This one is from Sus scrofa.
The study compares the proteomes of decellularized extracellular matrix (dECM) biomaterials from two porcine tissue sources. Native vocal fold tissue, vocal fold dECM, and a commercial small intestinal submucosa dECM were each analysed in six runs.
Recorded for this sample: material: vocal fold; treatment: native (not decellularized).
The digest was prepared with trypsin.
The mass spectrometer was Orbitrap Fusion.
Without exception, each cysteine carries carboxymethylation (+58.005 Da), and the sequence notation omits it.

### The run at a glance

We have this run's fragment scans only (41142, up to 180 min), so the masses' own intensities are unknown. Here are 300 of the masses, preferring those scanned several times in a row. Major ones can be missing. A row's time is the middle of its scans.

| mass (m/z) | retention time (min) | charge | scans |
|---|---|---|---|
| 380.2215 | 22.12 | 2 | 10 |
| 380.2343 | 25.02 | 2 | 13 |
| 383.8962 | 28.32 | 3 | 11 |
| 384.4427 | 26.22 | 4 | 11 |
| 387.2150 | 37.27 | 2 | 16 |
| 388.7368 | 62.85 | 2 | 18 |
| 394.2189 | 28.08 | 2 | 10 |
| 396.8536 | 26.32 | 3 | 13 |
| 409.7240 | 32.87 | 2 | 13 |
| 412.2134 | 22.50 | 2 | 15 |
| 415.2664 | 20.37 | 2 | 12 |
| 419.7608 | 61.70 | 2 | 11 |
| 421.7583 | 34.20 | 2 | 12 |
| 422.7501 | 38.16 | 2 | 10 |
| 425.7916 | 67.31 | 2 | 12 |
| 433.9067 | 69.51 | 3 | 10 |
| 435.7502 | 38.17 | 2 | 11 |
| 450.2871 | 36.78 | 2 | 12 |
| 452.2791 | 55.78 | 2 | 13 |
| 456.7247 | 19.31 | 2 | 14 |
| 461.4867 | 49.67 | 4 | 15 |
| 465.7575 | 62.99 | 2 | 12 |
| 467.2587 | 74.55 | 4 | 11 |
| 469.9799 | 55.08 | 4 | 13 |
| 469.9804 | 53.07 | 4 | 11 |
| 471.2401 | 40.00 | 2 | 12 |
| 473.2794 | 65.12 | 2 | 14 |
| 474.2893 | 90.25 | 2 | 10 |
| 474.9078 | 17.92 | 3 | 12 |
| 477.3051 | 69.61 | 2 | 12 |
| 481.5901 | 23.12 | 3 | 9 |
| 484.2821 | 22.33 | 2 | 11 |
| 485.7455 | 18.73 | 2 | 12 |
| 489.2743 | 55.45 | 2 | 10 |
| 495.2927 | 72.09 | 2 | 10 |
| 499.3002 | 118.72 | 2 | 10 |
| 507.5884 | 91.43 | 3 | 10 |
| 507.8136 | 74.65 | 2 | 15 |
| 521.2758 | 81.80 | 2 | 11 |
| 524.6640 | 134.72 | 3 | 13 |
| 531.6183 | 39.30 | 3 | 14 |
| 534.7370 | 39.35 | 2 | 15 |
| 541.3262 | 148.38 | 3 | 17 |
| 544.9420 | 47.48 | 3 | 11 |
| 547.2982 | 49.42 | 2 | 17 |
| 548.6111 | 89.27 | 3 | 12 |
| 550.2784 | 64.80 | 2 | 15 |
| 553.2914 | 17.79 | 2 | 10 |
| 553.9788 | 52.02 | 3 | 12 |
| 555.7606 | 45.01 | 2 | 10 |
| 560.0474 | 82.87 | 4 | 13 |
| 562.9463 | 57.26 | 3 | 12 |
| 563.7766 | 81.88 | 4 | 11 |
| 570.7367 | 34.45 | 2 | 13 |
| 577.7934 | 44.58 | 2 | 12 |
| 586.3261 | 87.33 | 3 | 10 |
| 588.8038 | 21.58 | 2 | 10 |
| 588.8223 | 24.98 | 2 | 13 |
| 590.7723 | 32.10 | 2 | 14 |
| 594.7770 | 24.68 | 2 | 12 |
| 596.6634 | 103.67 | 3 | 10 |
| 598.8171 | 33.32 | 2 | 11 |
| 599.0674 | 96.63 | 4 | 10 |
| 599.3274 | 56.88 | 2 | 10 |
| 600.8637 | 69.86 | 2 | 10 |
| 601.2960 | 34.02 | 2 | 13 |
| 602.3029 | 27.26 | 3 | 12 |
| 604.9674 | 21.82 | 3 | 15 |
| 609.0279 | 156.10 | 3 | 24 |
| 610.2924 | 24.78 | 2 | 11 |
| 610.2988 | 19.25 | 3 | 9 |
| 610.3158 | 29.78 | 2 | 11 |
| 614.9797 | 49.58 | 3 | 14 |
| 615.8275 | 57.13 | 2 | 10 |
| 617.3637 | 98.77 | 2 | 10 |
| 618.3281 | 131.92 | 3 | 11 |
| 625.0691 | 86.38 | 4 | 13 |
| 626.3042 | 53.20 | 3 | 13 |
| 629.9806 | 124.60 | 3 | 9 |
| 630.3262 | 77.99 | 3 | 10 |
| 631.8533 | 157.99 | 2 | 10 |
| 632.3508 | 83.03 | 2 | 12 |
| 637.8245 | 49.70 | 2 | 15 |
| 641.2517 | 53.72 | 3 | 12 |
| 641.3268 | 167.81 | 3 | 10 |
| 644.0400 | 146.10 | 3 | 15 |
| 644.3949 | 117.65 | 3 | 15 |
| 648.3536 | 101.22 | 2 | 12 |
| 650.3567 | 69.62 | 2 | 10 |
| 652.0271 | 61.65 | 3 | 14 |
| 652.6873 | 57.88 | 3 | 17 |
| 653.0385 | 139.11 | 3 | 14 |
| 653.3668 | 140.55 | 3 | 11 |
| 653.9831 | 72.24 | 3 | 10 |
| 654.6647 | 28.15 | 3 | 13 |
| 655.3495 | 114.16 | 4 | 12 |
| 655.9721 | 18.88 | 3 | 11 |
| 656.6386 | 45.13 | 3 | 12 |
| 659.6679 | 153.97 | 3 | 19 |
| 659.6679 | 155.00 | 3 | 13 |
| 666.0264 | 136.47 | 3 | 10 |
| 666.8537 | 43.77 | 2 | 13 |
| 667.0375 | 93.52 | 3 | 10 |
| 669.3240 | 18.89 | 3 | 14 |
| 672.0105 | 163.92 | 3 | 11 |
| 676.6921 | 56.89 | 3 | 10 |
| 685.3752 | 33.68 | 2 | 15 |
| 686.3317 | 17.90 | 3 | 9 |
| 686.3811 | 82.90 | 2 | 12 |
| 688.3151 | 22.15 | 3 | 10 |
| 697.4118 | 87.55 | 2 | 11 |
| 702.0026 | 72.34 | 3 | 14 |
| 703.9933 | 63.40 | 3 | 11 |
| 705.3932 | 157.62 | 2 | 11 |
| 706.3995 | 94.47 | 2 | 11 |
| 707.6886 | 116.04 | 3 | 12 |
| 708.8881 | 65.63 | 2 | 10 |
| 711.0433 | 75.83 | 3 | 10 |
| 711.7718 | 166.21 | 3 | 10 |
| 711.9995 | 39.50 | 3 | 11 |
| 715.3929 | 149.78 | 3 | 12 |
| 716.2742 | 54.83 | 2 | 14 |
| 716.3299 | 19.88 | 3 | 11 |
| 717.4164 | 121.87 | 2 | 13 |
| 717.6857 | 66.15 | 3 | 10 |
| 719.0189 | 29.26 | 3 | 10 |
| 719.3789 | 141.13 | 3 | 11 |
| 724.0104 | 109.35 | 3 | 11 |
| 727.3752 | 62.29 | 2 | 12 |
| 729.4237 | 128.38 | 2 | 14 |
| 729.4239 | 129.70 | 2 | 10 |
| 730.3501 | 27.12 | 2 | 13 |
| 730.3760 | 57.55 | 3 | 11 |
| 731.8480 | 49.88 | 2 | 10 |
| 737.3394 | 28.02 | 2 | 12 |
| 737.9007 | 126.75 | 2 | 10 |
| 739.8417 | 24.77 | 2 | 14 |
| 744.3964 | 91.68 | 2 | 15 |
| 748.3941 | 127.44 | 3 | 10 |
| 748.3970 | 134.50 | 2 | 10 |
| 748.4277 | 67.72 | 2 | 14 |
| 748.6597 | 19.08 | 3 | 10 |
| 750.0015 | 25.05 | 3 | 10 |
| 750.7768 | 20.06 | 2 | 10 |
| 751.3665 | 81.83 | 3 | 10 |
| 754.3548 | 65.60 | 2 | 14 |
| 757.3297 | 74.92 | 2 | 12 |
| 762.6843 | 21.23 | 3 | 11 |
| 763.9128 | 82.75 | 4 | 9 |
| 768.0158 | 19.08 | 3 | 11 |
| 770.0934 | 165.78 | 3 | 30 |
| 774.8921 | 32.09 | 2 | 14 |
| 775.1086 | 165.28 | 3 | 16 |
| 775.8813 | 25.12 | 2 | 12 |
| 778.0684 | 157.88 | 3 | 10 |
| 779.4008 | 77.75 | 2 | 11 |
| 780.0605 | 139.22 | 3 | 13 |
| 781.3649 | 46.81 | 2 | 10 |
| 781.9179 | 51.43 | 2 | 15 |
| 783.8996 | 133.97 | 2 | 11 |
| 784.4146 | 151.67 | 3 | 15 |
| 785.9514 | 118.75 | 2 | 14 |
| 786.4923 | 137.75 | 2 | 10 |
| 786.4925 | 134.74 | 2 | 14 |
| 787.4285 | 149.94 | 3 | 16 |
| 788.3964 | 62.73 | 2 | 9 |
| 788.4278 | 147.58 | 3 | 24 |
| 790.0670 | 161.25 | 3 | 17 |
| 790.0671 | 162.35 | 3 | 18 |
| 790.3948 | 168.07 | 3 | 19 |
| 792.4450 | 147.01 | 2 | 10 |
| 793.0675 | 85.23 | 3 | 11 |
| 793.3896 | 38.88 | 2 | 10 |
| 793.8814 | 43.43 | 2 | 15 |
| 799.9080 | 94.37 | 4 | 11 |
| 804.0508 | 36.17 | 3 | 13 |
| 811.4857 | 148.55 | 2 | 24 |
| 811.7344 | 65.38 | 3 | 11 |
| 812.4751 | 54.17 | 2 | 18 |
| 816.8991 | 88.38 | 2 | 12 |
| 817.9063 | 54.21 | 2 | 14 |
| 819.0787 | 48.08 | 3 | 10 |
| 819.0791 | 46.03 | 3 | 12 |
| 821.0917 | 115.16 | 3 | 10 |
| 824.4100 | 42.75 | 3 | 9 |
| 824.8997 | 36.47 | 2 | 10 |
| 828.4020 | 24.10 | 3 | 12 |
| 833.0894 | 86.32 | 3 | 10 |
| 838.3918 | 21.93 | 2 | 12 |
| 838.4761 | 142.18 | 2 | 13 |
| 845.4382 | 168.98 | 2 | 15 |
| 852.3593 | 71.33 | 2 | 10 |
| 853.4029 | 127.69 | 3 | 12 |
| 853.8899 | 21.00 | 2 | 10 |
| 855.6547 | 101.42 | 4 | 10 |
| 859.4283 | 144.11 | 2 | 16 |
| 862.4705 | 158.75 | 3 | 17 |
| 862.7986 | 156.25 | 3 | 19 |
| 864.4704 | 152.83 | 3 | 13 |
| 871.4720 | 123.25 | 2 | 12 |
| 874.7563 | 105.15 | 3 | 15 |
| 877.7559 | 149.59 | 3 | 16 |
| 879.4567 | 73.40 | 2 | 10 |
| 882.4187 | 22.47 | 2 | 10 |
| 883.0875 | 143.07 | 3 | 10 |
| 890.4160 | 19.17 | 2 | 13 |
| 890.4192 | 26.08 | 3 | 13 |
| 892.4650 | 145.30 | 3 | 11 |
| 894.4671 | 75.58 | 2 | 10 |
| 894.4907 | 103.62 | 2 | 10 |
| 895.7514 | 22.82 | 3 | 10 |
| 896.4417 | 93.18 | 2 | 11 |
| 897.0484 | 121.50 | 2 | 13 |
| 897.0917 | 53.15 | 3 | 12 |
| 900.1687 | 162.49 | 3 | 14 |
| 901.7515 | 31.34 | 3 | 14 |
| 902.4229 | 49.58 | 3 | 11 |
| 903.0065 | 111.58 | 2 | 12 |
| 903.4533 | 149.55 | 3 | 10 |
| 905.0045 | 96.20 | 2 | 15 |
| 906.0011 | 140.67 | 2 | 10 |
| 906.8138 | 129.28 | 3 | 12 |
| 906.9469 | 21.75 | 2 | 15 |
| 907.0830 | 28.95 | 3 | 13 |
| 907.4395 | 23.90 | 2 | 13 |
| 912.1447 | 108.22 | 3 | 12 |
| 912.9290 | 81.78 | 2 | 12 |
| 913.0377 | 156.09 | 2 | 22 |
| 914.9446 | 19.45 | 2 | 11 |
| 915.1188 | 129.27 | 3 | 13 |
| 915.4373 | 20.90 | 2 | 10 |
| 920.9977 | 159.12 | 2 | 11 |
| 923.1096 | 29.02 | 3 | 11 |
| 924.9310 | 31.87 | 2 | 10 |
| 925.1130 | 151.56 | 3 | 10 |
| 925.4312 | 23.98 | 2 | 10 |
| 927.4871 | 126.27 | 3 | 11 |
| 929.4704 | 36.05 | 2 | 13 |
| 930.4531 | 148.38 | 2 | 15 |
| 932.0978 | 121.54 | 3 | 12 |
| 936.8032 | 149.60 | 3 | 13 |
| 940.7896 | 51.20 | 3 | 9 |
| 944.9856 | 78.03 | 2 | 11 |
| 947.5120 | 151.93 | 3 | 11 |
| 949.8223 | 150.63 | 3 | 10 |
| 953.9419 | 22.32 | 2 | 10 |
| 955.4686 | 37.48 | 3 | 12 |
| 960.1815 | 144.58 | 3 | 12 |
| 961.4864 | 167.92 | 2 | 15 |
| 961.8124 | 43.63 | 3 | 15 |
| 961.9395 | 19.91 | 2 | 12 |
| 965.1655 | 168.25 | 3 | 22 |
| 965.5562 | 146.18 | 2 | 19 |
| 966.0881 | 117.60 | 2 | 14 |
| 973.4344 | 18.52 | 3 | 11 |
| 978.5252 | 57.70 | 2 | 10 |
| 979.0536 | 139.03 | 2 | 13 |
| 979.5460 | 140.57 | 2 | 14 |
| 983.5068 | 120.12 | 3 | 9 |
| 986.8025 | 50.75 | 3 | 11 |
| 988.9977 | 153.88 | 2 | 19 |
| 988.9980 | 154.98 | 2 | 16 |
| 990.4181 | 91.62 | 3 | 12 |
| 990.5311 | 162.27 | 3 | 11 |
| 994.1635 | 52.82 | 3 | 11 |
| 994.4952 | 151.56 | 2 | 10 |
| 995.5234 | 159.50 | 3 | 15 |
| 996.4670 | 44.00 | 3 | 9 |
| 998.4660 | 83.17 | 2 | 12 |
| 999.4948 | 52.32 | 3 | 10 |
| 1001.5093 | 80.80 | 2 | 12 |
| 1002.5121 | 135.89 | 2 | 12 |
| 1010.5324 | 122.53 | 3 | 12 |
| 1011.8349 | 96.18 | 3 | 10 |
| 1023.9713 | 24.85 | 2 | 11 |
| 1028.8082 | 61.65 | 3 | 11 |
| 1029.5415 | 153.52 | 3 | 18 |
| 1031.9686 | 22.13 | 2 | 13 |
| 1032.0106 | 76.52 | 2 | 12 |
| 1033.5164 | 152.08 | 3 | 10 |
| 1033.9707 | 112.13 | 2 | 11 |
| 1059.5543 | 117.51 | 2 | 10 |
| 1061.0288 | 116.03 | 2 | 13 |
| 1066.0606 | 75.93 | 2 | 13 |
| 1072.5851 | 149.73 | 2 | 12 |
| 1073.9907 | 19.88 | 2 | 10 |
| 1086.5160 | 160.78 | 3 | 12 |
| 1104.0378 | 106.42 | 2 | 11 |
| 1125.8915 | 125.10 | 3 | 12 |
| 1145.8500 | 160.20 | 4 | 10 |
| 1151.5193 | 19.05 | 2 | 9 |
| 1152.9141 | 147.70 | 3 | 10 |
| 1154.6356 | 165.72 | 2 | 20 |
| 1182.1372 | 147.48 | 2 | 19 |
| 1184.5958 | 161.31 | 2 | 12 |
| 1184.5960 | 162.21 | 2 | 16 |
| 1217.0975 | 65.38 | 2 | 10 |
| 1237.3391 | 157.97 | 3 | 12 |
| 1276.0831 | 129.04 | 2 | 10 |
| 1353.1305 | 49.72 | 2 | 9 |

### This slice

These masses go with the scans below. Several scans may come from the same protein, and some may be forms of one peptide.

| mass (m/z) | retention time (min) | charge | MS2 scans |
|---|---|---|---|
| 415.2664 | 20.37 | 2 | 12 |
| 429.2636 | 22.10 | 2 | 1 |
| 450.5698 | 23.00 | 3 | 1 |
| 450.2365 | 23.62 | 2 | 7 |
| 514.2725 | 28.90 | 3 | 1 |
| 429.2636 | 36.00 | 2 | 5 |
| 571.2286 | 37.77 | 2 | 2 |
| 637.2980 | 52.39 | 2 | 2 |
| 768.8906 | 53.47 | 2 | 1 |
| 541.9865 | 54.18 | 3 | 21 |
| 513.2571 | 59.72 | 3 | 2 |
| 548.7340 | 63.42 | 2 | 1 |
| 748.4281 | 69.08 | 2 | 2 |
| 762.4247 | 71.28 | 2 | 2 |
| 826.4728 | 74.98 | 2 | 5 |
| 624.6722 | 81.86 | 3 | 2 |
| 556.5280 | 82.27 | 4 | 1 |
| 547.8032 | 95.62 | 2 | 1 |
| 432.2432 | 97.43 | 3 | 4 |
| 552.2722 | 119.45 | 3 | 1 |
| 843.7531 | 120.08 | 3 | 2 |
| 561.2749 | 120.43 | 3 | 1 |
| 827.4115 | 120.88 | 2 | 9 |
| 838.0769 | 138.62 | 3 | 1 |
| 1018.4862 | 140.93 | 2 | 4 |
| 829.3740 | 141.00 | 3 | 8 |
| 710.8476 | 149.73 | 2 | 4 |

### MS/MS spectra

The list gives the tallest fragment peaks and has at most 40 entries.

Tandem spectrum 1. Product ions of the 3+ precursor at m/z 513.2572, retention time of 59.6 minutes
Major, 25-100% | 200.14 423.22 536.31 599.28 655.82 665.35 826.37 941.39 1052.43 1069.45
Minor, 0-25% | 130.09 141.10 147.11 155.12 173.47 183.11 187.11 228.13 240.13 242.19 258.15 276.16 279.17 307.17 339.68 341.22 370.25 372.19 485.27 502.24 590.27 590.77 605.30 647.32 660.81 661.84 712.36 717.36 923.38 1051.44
Peptide call: NLIKQN[Deamidated]CELFEK [confident, 98%]
Source protein: Albumin (ALB, P08835)
Identified fragments: 147.11: y1, 276.16: y2, 423.22: y3, 536.31: y4, 665.35: y5, 826.37: y6, 941.39: y7, 1069.45: y8, 599.28: y9++, 655.82: y10++, 712.36: y11++, 228.13: b2, 341.22: b3, 130.09: y1-NH3, 258.15: y2-H2O, 923.38: y7-H2O, 1051.44: y8-H2O, 1052.43: y8-NH3, 590.27: y9-H2O++, 590.77: y9-NH3++, 200.14: a2, 242.19: IK internal, 370.25: IKQ internal, 372.19: KQN[Deamidated] internal, 485.27: IKQN[Deamidated] internal

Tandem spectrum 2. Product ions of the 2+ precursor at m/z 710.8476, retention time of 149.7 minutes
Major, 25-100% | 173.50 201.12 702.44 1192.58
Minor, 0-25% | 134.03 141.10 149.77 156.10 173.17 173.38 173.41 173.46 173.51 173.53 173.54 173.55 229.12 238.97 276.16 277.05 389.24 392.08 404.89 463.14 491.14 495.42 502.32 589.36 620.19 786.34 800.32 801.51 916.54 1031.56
Peptide call: DICN[Deamidated]DVLSLLEK [confident, 99%]
Source protein: Tyrosine 3-monooxygenase/tryptophan 5-monooxygenase activation protein zeta (YWHAZ, A0A8D0K004)
Identified fragments: 276.16: y2, 389.24: y3, 502.32: y4, 589.36: y5, 702.44: y6, 801.51: y7, 916.54: y8, 1031.56: y9, 1192.58: y10, 229.12: b2, 620.19: b5, 201.12: a2, 392.08: CN[Deamidated]D internal

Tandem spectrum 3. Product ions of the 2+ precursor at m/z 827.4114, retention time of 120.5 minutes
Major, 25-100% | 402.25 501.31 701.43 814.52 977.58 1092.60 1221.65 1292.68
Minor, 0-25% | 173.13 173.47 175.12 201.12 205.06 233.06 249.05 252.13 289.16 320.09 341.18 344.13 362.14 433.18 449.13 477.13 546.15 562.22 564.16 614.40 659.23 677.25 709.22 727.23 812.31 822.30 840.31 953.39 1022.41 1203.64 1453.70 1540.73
Peptide call: LSCAEDYLSLVLNR [confident, 99%]
Source protein: Albumin (ALB, P08835)
Identified fragments: 175.12: y1, 289.16: y2, 402.25: y3, 501.31: y4, 614.40: y5, 701.43: y6, 814.52: y7, 977.58: y8, 1092.60: y9, 1221.65: y10, 1292.68: y11, 1453.70: y12, 1540.73: y13, 201.12: b2, 362.14: b3, 433.18: b4, 562.22: b5, 677.25: b6, 840.31: b7, 953.39: b8, 1203.64: y10-H2O, 344.13: b3-H2O, 659.23: b6-H2O, 822.30: b7-H2O, 1022.41: b9-H2O, 173.13: a2, 812.31: a7, 205.06: CA-CO internal, 233.06: CA internal, 249.05: SC internal, 320.09: SCA internal, 449.13: SCAE internal, 477.13: CAED internal

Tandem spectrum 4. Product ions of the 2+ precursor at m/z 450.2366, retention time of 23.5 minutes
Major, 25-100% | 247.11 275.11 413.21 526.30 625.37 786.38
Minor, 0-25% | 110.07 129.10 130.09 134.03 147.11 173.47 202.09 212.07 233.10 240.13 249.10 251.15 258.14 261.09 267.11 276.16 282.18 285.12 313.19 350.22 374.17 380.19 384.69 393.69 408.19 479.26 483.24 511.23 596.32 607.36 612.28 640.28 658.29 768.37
Peptide call: LCVLHEK [confident, 99%]
Source protein: Albumin (ALB, P08835)
Identified fragments: 147.11: y1, 276.16: y2, 413.21: y3, 526.30: y4, 625.37: y5, 313.19: y5++, 786.38: y6, 393.69: y6++, 275.11: b2, 374.17: b3, 129.10: y1-H2O, 130.09: y1-NH3, 258.14: y2-H2O, 607.36: y5-H2O, 768.37: y6-H2O, 384.69: y6-H2O++, 247.11: a2, 233.10: CV-CO internal, 249.10: HE-H2O internal, 251.15: LH internal, 261.09: CV internal, 267.11: HE internal, 350.22: VLH internal, 380.19: LHE internal, 479.26: VLHE internal, 511.23: CVLH internal, 110.07: H immonium

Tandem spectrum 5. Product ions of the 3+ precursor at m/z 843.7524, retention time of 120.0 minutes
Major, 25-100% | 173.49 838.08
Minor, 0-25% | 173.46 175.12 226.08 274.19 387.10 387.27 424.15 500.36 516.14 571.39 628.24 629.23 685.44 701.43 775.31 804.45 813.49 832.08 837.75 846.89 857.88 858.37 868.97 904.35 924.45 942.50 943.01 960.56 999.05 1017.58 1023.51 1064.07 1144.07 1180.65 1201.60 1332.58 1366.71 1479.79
Peptide call: QNCELFEKLGEYGFQNALIVR [confident, 99%]
Source protein: Albumin (ALB, P08835)
Identified fragments: 175.12: y1, 274.19: y2, 387.27: y3, 500.36: y4, 571.39: y5, 685.44: y6, 813.49: y7, 960.56: y8, 1017.58: y9, 1180.65: y10, 1366.71: y12, 1479.79: y13, 804.45: y14++, 868.97: y15++, 942.50: y16++, 999.05: y17++, 1144.07: y19++, 226.08: b2-NH3, 387.10: b3-NH3, 516.14: b4-NH3, 628.24: b5-H2O, 629.23: b5-NH3, 775.31: b6-H2O, 904.35: b7-H2O, 1332.58: b11-NH3, 837.75: parent-H2O+++, 838.08: parent-NH3+++, 943.01: y16++ isotope

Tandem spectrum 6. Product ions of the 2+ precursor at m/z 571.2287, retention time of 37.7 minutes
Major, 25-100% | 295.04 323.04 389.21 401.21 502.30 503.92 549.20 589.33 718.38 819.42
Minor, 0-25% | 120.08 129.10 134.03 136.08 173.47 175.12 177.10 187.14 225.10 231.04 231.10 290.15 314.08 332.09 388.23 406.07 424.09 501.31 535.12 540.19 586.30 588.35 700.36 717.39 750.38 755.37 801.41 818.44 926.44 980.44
Peptide call: CCTESLVN[Deamidated]R [confident, 99%]
Source protein: Albumin (ALB, P08835)
Identified fragments: 175.12: y1, 290.15: y2, 389.21: y3, 502.30: y4, 589.33: y5, 718.38: y6, 819.42: y7, 980.44: y8, 323.04: b2, 424.09: b3, 700.36: y6-H2O, 801.41: y7-H2O, 401.21: y7-H2O++, 406.07: b3-H2O, 535.12: b4-H2O, 134.03: a1, 295.04: a2, 231.10: TE internal

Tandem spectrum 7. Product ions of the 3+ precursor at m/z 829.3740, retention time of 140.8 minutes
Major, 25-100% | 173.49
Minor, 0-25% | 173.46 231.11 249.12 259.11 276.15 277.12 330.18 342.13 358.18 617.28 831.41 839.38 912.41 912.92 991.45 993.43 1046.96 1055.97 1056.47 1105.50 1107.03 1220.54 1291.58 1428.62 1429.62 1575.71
Peptide call: EFVEGTFTFHADLCTLPEDEK [confident, 99%]
Source protein: Albumin (ALB, P08835)
Identified fragments: 276.15: y2, 617.28: y5, 831.41: y7, 1105.50: y9, 1220.54: y10, 1291.58: y11, 1428.62: y12, 1575.71: y13, 912.41: y15++, 991.45: y17++, 1055.97: y18++, 277.12: b2, 1046.96: y18-H2O++, 259.11: b2-H2O, 358.18: b3-H2O, 249.12: a2, 342.13: PED internal, 912.92: y15++ isotope, 1056.47: y18++ isotope, 1429.62: y12 isotope

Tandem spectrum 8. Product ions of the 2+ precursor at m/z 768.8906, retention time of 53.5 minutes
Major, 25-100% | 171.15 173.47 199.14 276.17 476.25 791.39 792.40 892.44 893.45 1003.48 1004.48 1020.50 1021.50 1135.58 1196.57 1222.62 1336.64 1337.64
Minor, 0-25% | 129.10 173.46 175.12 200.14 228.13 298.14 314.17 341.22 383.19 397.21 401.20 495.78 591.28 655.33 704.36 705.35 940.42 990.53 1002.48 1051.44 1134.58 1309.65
Against scan 1, the neutral mass is about 0.98 Da lighter. Shared peaks include scan 1's b2 and b3. Moved by the same mass, divided by the ion's charge: that scan's y7 to 940.42, y10++ to 655.33.
Peptide call: NLIKQNCELFEK [fairly confident, 90%]
Source protein: Albumin (ALB, P08835)
Identified fragments: 940.42: y7, 1196.57: y9, 1309.65: y10, 655.33: y10++, 228.13: b2, 341.22: b3, 129.10: y1-H2O, 1051.44: y8-NH3, 200.14: a2
Likely also present: VVDSLQTSLDAETR, 2+, precursor 767.39. Ions: 175.12: y1, 199.14: b2, 276.17: y2, 314.17: b3, 401.20: b4, 476.25: y4, 591.28: y5, 704.36: y6, 791.39: y7, 892.44: y8, 1020.50: y9

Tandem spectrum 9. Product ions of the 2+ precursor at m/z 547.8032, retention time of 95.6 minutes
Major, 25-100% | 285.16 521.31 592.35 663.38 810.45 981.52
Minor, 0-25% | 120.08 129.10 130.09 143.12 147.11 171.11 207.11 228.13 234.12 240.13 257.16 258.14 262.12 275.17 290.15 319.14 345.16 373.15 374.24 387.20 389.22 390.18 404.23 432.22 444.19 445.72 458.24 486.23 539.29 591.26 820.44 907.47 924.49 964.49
Peptide call: LGNFAAFVQK [confident, 99%]
Source protein: Albumin (ALB, P08835)
Identified fragments: 147.11: y1, 275.17: y2, 374.24: y3, 521.31: y4, 592.35: y5, 663.38: y6, 810.45: y7, 924.49: y8, 981.52: y9, 171.11: b2, 285.16: b3, 432.22: b4, 820.44: b8, 129.10: y1-H2O, 130.09: y1-NH3, 258.14: y2-NH3, 907.47: y8-NH3, 964.49: y9-NH3, 486.23: b5-NH3, 143.12: a2, 257.16: a3, 404.23: a4, 539.29: parent-NH3++, 228.13: VQ internal, 234.12: NF-CO internal, 262.12: NF internal, 290.15: FAA internal, 319.14: GNF internal, 389.22: AAFV internal, 390.18: GNFA internal, 120.08: F immonium

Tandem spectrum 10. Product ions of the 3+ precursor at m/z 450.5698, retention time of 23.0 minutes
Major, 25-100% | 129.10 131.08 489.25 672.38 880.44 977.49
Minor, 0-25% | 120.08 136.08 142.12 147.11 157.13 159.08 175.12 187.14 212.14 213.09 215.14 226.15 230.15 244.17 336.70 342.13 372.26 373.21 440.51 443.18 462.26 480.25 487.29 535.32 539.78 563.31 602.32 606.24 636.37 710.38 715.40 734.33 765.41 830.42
Peptide call: SALTPDETYKPK [confident, 99%]
Source protein: Albumin (ALB, P08835)
Identified fragments: 147.11: y1, 244.17: y2, 372.26: y3, 535.32: y4, 636.37: y5, 765.41: y6, 880.44: y7, 977.49: y8, 489.25: y8++, 539.78: y9++, 159.08: b2, 373.21: b4, 129.10: y1-H2O, 226.15: y2-H2O, 480.25: y8-H2O++, 131.08: a2, 187.14: LT-CO internal, 213.09: PD internal, 215.14: LT internal, 342.13: PDE internal, 443.18: TPDE internal, 606.24: PDETY internal, 734.33: PDETYK internal, 136.08: Y immonium

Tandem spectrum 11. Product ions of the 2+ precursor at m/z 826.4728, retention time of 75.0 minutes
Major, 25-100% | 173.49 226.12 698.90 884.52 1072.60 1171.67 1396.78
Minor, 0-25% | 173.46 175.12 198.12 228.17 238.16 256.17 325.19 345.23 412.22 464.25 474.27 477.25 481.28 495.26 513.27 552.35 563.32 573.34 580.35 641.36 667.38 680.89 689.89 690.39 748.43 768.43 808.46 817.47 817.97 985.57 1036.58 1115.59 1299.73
Peptide call: [Formyl]-KVPQVSTPTLVEVAR [tentative, 55%]; else K[Formyl]VPQVSTPTLVEVAR [doubtful, 35%]
Localization is not certain.
Source protein: Albumin (ALB, P08835)
Identified fragments under the best match: 175.12: y1, 345.23: y3, 474.27: y4, 573.34: y5, 884.52: y8, 985.57: y9, 1072.60: y10, 1171.67: y11, 1299.73: y12, 1396.78: y13, 698.90: y13++, 748.43: y14++, 256.17: b2, 481.28: b4, 580.35: b5, 667.38: b6, 768.43: b7, 641.36: y12-H2O++, 689.89: y13-H2O++, 690.39: y13-NH3++, 238.16: b2-H2O, 464.25: b4-NH3, 563.32: b5-NH3, 228.17: a2, 552.35: a5, 817.47: parent-H2O++, 198.12: PQ-CO internal, 226.12: PQ internal, 325.19: VPQ internal, 412.22: PQVS internal, 513.27: PQVST internal, 817.97: parent-H2O++ isotope

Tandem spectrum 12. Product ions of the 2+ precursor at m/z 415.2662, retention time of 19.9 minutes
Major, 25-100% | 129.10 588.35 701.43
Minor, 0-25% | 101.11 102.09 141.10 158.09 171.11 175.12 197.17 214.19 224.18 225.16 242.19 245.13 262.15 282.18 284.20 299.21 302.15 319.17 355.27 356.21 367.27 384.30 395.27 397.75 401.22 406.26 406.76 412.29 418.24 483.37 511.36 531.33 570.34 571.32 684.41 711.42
Peptide call: KLGLVGSR [confident, 99%]
Source protein: Albumin (ALB, P08835)
Identified fragments: 175.12: y1, 262.15: y2, 319.17: y3, 418.24: y4, 531.33: y5, 588.35: y6, 701.43: y7, 242.19: b2, 299.21: b3, 412.29: b4, 511.36: b5, 158.09: y1-NH3, 245.13: y2-NH3, 302.15: y3-NH3, 401.22: y4-NH3, 570.34: y6-H2O, 571.32: y6-NH3, 684.41: y7-NH3, 224.18: b2-H2O, 225.16: b2-NH3, 282.18: b3-NH3, 395.27: b4-NH3, 101.11: a1, 214.19: a2, 384.30: a4, 483.37: a5, 406.26: parent-H2O++, 406.76: parent-NH3++, 171.11: LG internal, 284.20: LGL internal

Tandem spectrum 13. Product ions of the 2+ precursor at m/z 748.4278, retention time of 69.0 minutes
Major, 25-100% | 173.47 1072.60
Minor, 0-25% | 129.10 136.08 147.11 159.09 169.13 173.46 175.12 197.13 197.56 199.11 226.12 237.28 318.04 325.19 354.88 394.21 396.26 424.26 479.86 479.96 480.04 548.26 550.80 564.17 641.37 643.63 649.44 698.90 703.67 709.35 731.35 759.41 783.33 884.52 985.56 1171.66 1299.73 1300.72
Peptide call: VPQVSTPTLVEVAR [confident, 99%]
Source protein: Albumin (ALB, P08835)
Identified fragments: 175.12: y1, 884.52: y8, 985.56: y9, 1072.60: y10, 1171.66: y11, 1299.73: y12, 698.90: y13++, 197.13: b2, 325.19: b3, 424.26: b4, 641.37: y12-H2O++, 169.13: a2, 396.26: a4

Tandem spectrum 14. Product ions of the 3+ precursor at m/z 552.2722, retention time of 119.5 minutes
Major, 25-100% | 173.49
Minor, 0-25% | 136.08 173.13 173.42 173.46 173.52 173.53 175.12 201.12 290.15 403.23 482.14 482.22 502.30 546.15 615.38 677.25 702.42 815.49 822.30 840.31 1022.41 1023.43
Compared with scan 3, the neutral mass is about 0.99 Da heavier. Shared peaks include that scan's b2, b6, b7 and y1. Moved by the same mass: that scan's y2 to 290.15, y3 to 403.23, y4 to 502.30, y5 to 615.38, y6 to 702.42.
Peptide call: LSCAEDYLSLVLN[Deamidated]R [confident, 99%]
Source protein: Albumin (ALB, P08835)
Identified fragments: 175.12: y1, 290.15: y2, 403.23: y3, 502.30: y4, 615.38: y5, 702.42: y6, 815.49: y7, 201.12: b2, 677.25: b6, 840.31: b7, 822.30: b7-H2O, 1022.41: b9-H2O, 173.13: a2, 136.08: Y immonium

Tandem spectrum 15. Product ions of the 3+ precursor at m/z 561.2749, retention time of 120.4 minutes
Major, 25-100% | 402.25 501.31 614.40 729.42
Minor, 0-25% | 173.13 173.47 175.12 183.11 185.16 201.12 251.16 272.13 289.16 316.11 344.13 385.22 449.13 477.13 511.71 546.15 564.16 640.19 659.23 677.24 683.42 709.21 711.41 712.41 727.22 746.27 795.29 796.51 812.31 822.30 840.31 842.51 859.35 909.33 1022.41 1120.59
Against scan 3, this peptide measures about 27.99 Da heavier. Shared peaks include that scan's b2, b6, b7, y1, y2, y3, y4 and y5. Moved by the same mass: scan 3's y6 to 729.42, y7 to 842.51, y9 to 1120.59.
Peptide call: LSCAEDYLS[Formyl]LVLNR [fairly confident, 90%]
Source protein: Albumin (ALB, P08835)
Identified fragments: 175.12: y1, 289.16: y2, 402.25: y3, 501.31: y4, 251.16: y4++, 614.40: y5, 729.42: y6, 842.51: y7, 1120.59: y9, 201.12: b2, 677.24: b6, 840.31: b7, 272.13: y2-NH3, 385.22: y3-NH3, 711.41: y6-H2O, 183.11: b2-H2O, 344.13: b3-H2O, 659.23: b6-H2O, 822.30: b7-H2O, 173.13: a2, 812.31: a7, 316.11: AED internal, 449.13: SCAE internal, 477.13: CAED internal

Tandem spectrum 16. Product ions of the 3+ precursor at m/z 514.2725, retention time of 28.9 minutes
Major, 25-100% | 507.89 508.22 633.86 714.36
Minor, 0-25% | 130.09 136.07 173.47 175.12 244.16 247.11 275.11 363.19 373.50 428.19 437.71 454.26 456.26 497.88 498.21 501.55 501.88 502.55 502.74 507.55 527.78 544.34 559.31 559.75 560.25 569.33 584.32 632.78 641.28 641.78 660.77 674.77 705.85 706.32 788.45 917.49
Against scan 4, this peptide measures about 641.34 Da heavier. Recurring here: that scan's b2. Shifted by that mass, divided by the ion's charge: scan 4's y1 to 788.45 (y7 here), y2 to 917.49 (y8 here), y5++ to 633.86 (y11++ here), y6++ to 714.36 (y12++ here).
Peptide call: LCVLHEKTPVSEK [confident, 99%]
Source protein: Albumin (ALB, P08835)
Identified fragments: 363.19: y3, 559.31: y5, 788.45: y7, 917.49: y8, 527.78: y9++, 584.32: y10++, 633.86: y11++, 714.36: y12++, 275.11: b2, 130.09: y1-NH3, 705.85: y12-NH3++, 247.11: a2

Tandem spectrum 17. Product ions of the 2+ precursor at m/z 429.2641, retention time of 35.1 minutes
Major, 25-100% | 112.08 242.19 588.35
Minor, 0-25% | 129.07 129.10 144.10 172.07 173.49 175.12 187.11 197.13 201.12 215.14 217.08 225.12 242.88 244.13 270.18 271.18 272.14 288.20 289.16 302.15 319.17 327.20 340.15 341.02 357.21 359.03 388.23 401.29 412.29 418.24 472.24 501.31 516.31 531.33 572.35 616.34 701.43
Compared with scan 12, this peptide measures about 28.00 Da heavier. The peaks in common include scan 12's y1, y3, y4, y5, y6 and y7. Moved by the same mass: scan 12's b2 to 270.18, b3 to 327.20.
Peptide call: K[Formyl]LGLVGSR [leaning, 70%]; else [Formyl]-KLGLVGSR [doubtful, 20%]
Localization is not certain.
Source protein: Albumin (ALB, P08835)
Identified fragments under the best match: 175.12: y1, 319.17: y3, 418.24: y4, 531.33: y5, 588.35: y6, 701.43: y7, 270.18: b2, 327.20: b3, 302.15: y3-NH3, 129.10: a1, 242.19: a2, 244.13: VGS internal, 357.21: LVGS internal

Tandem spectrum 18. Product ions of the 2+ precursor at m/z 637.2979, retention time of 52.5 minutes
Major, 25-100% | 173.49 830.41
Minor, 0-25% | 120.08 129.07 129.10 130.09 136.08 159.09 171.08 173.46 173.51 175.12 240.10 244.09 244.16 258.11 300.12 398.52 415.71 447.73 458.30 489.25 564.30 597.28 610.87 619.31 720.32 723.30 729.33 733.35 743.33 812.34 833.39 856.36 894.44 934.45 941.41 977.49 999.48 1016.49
Peptide call: EQWPNCPTIK [confident, 99%]
Source protein: Cathepsin B (CTSB, A1E295)
Identified fragments: 458.30: y4, 619.31: y5, 733.35: y6, 830.41: y7, 415.71: y7++, 1016.49: y8, 258.11: b2, 129.10: y1-H2O, 130.09: y1-NH3, 240.10: b2-H2O, 159.09: W immonium

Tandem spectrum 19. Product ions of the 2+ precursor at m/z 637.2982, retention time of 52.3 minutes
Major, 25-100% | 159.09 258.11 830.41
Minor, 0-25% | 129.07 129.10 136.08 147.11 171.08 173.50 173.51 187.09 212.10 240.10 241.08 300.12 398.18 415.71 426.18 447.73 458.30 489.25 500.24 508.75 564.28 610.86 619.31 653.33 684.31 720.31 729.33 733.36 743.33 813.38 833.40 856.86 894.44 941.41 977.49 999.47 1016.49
The same precursor as scan 18 and at about the same time. The peaks in common include that scan's b2, y4, y5, y6, y7, y7++ and y8.
Peptide call: EQWPNCPTIK [confident, 99%]
Source protein: Cathepsin B (CTSB, A1E295)
Identified fragments: 147.11: y1, 458.30: y4, 619.31: y5, 733.36: y6, 830.41: y7, 415.71: y7++, 1016.49: y8, 508.75: y8++, 258.11: b2, 129.10: y1-H2O, 813.38: y7-NH3, 500.24: y8-NH3++, 240.10: b2-H2O, 241.08: b2-NH3, 426.18: b3-H2O, 212.10: PN internal, 398.18: WPN internal, 684.31: PNCPTI internal, 159.09: W immonium

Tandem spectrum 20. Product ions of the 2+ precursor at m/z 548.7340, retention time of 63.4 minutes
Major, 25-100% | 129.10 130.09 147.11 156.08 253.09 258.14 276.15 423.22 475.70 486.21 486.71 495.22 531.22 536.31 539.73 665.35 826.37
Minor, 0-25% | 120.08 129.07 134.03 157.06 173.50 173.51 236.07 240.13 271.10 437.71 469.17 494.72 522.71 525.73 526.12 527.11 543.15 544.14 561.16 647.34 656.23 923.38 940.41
Compared with scan 1, the neutral mass is about 441.30 Da lighter. The peaks in common include scan 1's y1, y2, y3, y4, y5 and y6.
Peptide call: [Formyl]-QNCELFEK [fairly confident, 90%]
Source protein: Albumin (ALB, P08835)
Identified fragments: 147.11: y1, 276.15: y2, 423.22: y3, 536.31: y4, 665.35: y5, 826.37: y6, 940.41: y7, 157.06: b1, 271.10: b2, 561.16: b4, 129.10: y1-H2O, 130.09: y1-NH3, 258.14: y2-H2O, 647.34: y5-H2O, 923.38: y7-NH3, 253.09: b2-H2O, 543.15: b4-H2O, 544.14: b4-NH3, 656.23: b5-H2O, 129.07: a1, 539.73: parent-H2O++, 120.08: F immonium

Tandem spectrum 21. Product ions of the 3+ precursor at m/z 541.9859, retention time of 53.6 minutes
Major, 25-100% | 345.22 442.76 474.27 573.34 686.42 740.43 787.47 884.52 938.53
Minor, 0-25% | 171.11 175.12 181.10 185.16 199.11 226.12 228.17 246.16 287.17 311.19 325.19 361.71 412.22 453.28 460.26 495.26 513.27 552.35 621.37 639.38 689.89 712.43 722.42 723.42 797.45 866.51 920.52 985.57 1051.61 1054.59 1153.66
Compared with scan 13, this peptide measures about 128.09 Da heavier. Shared peaks include that scan's y1, y8 and y9. Shifted by that mass: that scan's b3 to 453.28 (b4 here), b4 to 552.35 (b5 here).
Peptide call: KVPQVSTPTLVEVAR [confident, 99%]
Source protein: Albumin (ALB, P08835)
Identified fragments: 175.12: y1, 246.16: y2, 345.22: y3, 474.27: y4, 573.34: y5, 287.17: y5++, 686.42: y6, 787.47: y7, 884.52: y8, 442.76: y8++, 985.57: y9, 228.17: b2, 453.28: b4, 552.35: b5, 639.38: b6, 740.43: b7, 938.53: b9, 1051.61: b10, 866.51: y8-H2O, 1054.59: y10-H2O, 1153.66: y11-H2O, 621.37: b6-H2O, 311.19: b6-H2O++, 722.42: b7-H2O, 361.71: b7-H2O++, 920.52: b9-H2O, 712.43: a7, 171.11: VA internal, 181.10: TP-H2O internal, 199.11: TP internal, 226.12: PQ internal, 325.19: VPQ internal, 412.22: PQVS internal, 513.27: PQVST internal

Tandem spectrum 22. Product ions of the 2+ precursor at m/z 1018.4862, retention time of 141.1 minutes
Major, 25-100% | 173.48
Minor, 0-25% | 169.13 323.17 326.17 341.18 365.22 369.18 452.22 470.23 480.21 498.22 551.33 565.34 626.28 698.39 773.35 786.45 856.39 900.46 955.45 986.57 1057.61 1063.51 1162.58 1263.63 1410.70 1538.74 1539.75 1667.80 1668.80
Peptide call: N[Deamidated]GPVEGAFTVYSDFLQYK [confident, 98%]
Source protein: Cathepsin B (CTSB, A1E295)
Identified fragments: 551.33: y4, 698.39: y5, 900.46: y7, 1063.51: y8, 1162.58: y9, 1263.63: y10, 1410.70: y11, 1538.74: y13, 1667.80: y14, 369.18: b4, 498.22: b5, 626.28: b7, 773.35: b8, 480.21: b5-H2O, 856.39: b9-H2O, 955.45: b10-H2O, 341.18: a4, 470.23: a5, 326.17: PVE internal, 1539.75: y13 isotope, 1668.80: y14 isotope

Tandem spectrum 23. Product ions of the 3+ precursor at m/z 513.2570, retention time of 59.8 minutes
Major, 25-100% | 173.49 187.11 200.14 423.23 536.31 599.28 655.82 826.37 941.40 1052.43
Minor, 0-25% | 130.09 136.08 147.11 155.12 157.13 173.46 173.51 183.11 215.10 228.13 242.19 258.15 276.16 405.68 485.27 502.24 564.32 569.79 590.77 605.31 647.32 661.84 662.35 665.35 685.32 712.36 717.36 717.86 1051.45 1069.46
Same precursor as scan 1 and at about the same time. Shared peaks include scan 1's y4, y5, y6, y7, y8, y9++, y10++ and y11++.
Peptide call: NLIKQN[Deamidated]CELFEK [confident, 98%]
Source protein: Albumin (ALB, P08835)
Identified fragments: 147.11: y1, 276.16: y2, 423.23: y3, 536.31: y4, 665.35: y5, 826.37: y6, 941.40: y7, 1069.46: y8, 599.28: y9++, 655.82: y10++, 712.36: y11++, 228.13: b2, 130.09: y1-NH3, 258.15: y2-H2O, 1051.45: y8-H2O, 1052.43: y8-NH3, 590.77: y9-NH3++, 200.14: a2, 242.19: IK internal, 485.27: IKQN[Deamidated] internal

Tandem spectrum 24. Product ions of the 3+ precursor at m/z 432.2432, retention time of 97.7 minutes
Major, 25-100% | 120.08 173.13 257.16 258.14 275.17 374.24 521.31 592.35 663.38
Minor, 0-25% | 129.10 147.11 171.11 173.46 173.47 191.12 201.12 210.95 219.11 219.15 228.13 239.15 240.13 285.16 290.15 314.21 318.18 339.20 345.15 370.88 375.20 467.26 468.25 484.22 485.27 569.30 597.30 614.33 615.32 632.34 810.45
Relative to scan 9, the neutral mass is about 200.12 Da heavier. The peaks in common include that scan's y1, y2, y3, y4, y5, y6 and y7. Moved by the same mass: that scan's b3 to 485.27 (b5 here), b4 to 632.34 (b6 here).
Peptide call: TVLGNFAAFVQK [confident, 99%]
Source protein: Albumin (ALB, P08835)
Identified fragments: 147.11: y1, 275.17: y2, 374.24: y3, 521.31: y4, 592.35: y5, 663.38: y6, 810.45: y7, 201.12: b2, 314.21: b3, 485.27: b5, 632.34: b6, 129.10: y1-H2O, 257.16: y2-H2O, 258.14: y2-NH3, 467.26: b5-H2O, 468.25: b5-NH3, 614.33: b6-H2O, 615.32: b6-NH3, 173.13: a2, 171.11: LG internal, 191.12: FA-CO internal, 219.11: FA internal, 228.13: VQ internal, 285.16: LGN internal, 290.15: FAA internal, 318.18: AFV internal, 375.20: FVQ internal, 120.08: F immonium

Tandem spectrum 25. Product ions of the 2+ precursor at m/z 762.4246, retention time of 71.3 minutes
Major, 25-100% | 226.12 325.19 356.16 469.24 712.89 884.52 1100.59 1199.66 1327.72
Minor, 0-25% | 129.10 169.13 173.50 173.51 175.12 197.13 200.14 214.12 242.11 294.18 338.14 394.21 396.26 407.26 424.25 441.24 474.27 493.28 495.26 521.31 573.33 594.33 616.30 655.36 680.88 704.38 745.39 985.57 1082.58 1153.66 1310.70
Compared with scan 13, the neutral mass is about 27.99 Da heavier. Recurring here: that scan's b2, b3, b4, y1, y8 and y9. Shifted by that mass, divided by the ion's charge: scan 13's y10 to 1100.59, y11 to 1199.66, y12 to 1327.72, y13++ to 712.89.
Peptide call: VPQVS[Formyl]TPTLVEVAR [fairly confident, 90%]
Source protein: Albumin (ALB, P08835)
Identified fragments: 175.12: y1, 474.27: y4, 573.33: y5, 884.52: y8, 985.57: y9, 1100.59: y10, 1199.66: y11, 1327.72: y12, 712.89: y13++, 197.13: b2, 325.19: b3, 424.25: b4, 1082.58: y10-H2O, 1310.70: y12-NH3, 655.36: y12-H2O++, 704.38: y13-NH3++, 169.13: a2, 396.26: a4, 226.12: PQ internal

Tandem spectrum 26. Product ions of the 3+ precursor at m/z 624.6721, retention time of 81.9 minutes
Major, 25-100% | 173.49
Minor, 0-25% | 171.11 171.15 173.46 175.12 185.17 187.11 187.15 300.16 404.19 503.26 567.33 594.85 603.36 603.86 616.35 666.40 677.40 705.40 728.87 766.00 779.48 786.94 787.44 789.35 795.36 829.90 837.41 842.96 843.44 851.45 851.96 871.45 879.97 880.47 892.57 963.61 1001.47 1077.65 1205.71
Peptide call: LGEYGFQNALIVRYTK [confident, 99%]
Source protein: Albumin (ALB, P08835)
Identified fragments: 567.33: y4, 666.40: y5, 779.48: y6, 892.57: y7, 963.61: y8, 1077.65: y9, 1205.71: y10, 603.36: y10++, 705.40: y12++, 786.94: y13++, 851.45: y14++, 879.97: y15++, 171.11: b2, 300.16: b3, 795.36: b7, 594.85: y10-NH3++, 871.45: y15-NH3++, 603.86: y10++ isotope, 787.44: y13++ isotope, 851.96: y14++ isotope, 880.47: y15++ isotope

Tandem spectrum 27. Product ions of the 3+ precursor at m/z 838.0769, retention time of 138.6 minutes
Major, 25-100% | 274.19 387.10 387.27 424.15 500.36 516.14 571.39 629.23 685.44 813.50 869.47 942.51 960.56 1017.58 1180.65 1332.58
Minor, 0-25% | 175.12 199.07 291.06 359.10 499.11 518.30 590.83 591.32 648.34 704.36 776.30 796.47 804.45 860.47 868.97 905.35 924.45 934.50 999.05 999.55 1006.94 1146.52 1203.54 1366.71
Against scan 5, this peptide measures about 17.03 Da lighter. Shared peaks include scan 5's y8, y9, y10, y12, y14++, y15++, y16++ and y17++.
Peptide call: [Gln->pyro-Glu]-QNCELFEKLGEYGFQNALIVR [confident, 99%]
Source protein: Albumin (ALB, P08835)
Identified fragments: 175.12: y1, 274.19: y2, 387.27: y3, 500.36: y4, 571.39: y5, 685.44: y6, 813.50: y7, 960.56: y8, 1017.58: y9, 1180.65: y10, 590.83: y10++, 1366.71: y12, 804.45: y14++, 868.97: y15++, 942.51: y16++, 999.05: y17++, 387.10: b3, 516.14: b4, 629.23: b5, 776.30: b6, 1146.52: b9, 1203.54: b10, 1332.58: b11, 1006.94: b17++, 796.47: y7-NH3, 499.11: b4-NH3, 359.10: a3, 291.06: CE internal, 518.30: LFEK internal, 869.47: y15++ isotope, 999.55: y17++ isotope

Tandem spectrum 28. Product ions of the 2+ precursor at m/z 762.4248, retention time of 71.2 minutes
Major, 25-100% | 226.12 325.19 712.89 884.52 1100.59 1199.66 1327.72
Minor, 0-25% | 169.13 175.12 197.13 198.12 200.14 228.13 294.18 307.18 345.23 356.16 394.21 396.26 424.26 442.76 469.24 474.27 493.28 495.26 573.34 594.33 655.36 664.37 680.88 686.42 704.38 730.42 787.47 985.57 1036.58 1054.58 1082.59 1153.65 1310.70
The same precursor as scan 25 and at about the same time. Recurring here: that scan's y4, y5, y8, y9, y10, y11, y12 and y13++.
Peptide call: VPQVS[Formyl]TPTLVEVAR [fairly confident, 90%]
Source protein: Albumin (ALB, P08835)
Identified fragments: 175.12: y1, 345.23: y3, 474.27: y4, 573.34: y5, 686.42: y6, 787.47: y7, 884.52: y8, 442.76: y8++, 985.57: y9, 1100.59: y10, 1199.66: y11, 1327.72: y12, 664.37: y12++, 712.89: y13++, 197.13: b2, 325.19: b3, 424.26: b4, 1082.59: y10-H2O, 1310.70: y12-NH3, 655.36: y12-H2O++, 704.38: y13-NH3++, 307.18: b3-H2O, 169.13: a2, 396.26: a4, 198.12: PQ-CO internal, 200.14: QV-CO internal, 226.12: PQ internal, 228.13: QV internal

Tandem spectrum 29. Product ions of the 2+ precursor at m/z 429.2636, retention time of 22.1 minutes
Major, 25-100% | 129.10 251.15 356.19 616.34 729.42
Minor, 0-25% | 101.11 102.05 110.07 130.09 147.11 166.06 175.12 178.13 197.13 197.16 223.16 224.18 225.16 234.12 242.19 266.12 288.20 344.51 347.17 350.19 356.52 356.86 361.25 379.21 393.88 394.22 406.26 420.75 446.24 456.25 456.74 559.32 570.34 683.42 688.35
Compared with scan 12, this peptide measures about 27.99 Da heavier. Recurring here: scan 12's b2 and y1. Shifted by that mass: that scan's y3 to 347.17, y4 to 446.24, y5 to 559.32, y6 to 616.34, y7 to 729.42.
Peptide call: KLGLVGS[Formyl]R [fairly confident, 85%]
Source protein: Albumin (ALB, P08835)
Identified fragments: 175.12: y1, 347.17: y3, 446.24: y4, 559.32: y5, 616.34: y6, 729.42: y7, 242.19: b2, 224.18: b2-H2O, 225.16: b2-NH3, 101.11: a1, 420.75: parent-NH3++

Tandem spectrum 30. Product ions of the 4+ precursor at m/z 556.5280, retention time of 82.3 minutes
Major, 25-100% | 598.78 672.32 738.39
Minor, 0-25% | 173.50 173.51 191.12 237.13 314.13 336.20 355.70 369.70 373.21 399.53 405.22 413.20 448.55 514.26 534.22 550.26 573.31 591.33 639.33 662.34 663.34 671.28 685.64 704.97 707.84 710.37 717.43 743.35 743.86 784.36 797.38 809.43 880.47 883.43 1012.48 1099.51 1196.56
Peptide call: VHVPTGFAAFPSEVLHCPEK [confident, 99%]
Source protein: Epoxide hydrolase 1 (EPHX1, P79381)
Identified fragments: 373.21: y3, 534.22: y4, 671.28: y5, 784.36: y6, 883.43: y7, 1012.48: y8, 1099.51: y9, 550.26: y9++, 1196.56: y10, 598.78: y10++, 399.53: y10+++, 672.32: y11++, 448.55: y11+++, 707.84: y12++, 743.35: y13++, 237.13: b2, 336.20: b3, 591.33: b6, 738.39: b7, 369.70: b7++, 809.43: b8, 405.22: b8++, 880.47: b9, 573.31: b6-H2O, 314.13: PSE internal, 413.20: PSEV internal, 743.86: y13++ isotope

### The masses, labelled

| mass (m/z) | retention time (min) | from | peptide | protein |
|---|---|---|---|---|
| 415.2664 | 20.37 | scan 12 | KLGLVGSR | ALB |
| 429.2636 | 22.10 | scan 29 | KLGLVGS[Formyl]R | ALB |
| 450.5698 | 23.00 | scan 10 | SALTPDETYKPK | ALB |
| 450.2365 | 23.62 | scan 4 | LCVLHEK | ALB |
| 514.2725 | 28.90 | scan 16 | LCVLHEKTPVSEK | ALB |
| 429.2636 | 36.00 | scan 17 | K[Formyl]LGLVGSR (site uncertain) | ALB |
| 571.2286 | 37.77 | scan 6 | CCTESLVN[Deamidated]R | ALB |
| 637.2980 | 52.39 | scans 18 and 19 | EQWPNCPTIK | CTSB |
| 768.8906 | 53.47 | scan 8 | NLIKQNCELFEK | ALB |
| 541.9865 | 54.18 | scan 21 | KVPQVSTPTLVEVAR | ALB |
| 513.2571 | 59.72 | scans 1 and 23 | NLIKQN[Deamidated]CELFEK | ALB |
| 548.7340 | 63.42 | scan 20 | [Formyl]-QNCELFEK | ALB |
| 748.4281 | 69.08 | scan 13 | VPQVSTPTLVEVAR | ALB |
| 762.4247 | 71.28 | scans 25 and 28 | VPQVS[Formyl]TPTLVEVAR | ALB |
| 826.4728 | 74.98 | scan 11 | [Formyl]-KVPQVSTPTLVEVAR (site uncertain) | ALB |
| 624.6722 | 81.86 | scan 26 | LGEYGFQNALIVRYTK | ALB |
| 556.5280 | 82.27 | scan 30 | VHVPTGFAAFPSEVLHCPEK | EPHX1 |
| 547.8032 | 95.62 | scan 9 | LGNFAAFVQK | ALB |
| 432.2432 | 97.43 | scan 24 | TVLGNFAAFVQK | ALB |
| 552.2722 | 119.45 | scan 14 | LSCAEDYLSLVLN[Deamidated]R | ALB |
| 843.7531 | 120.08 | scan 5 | QNCELFEKLGEYGFQNALIVR | ALB |
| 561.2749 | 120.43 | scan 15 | LSCAEDYLS[Formyl]LVLNR | ALB |
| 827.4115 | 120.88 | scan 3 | LSCAEDYLSLVLNR | ALB |
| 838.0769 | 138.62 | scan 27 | [Gln->pyro-Glu]-QNCELFEKLGEYGFQNALIVR | ALB |
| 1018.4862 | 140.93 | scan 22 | N[Deamidated]GPVEGAFTVYSDFLQYK | CTSB |
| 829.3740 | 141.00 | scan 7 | EFVEGTFTFHADLCTLPEDEK | ALB |
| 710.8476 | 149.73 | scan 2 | DICN[Deamidated]DVLSLLEK | YWHAZ |

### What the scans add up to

- Scans 1, 3, 4, 5, 6, 7, 8, 9, 10, 11, 12, 13, 14, 15, 16, 17, 20, 21, 23, 24, 25, 26, 27, 28 and 29: 15 peptides of Albumin (ALB, P08835). These scans cover residues 409-459, 469-495, 499-507, 512-544 and 569-580 of its 607 residues.
- Scans 18, 19 and 22: 2 peptides of Cathepsin B (CTSB, A1E295). These scans cover residues 88-97 and 246-263 of its 335 residues.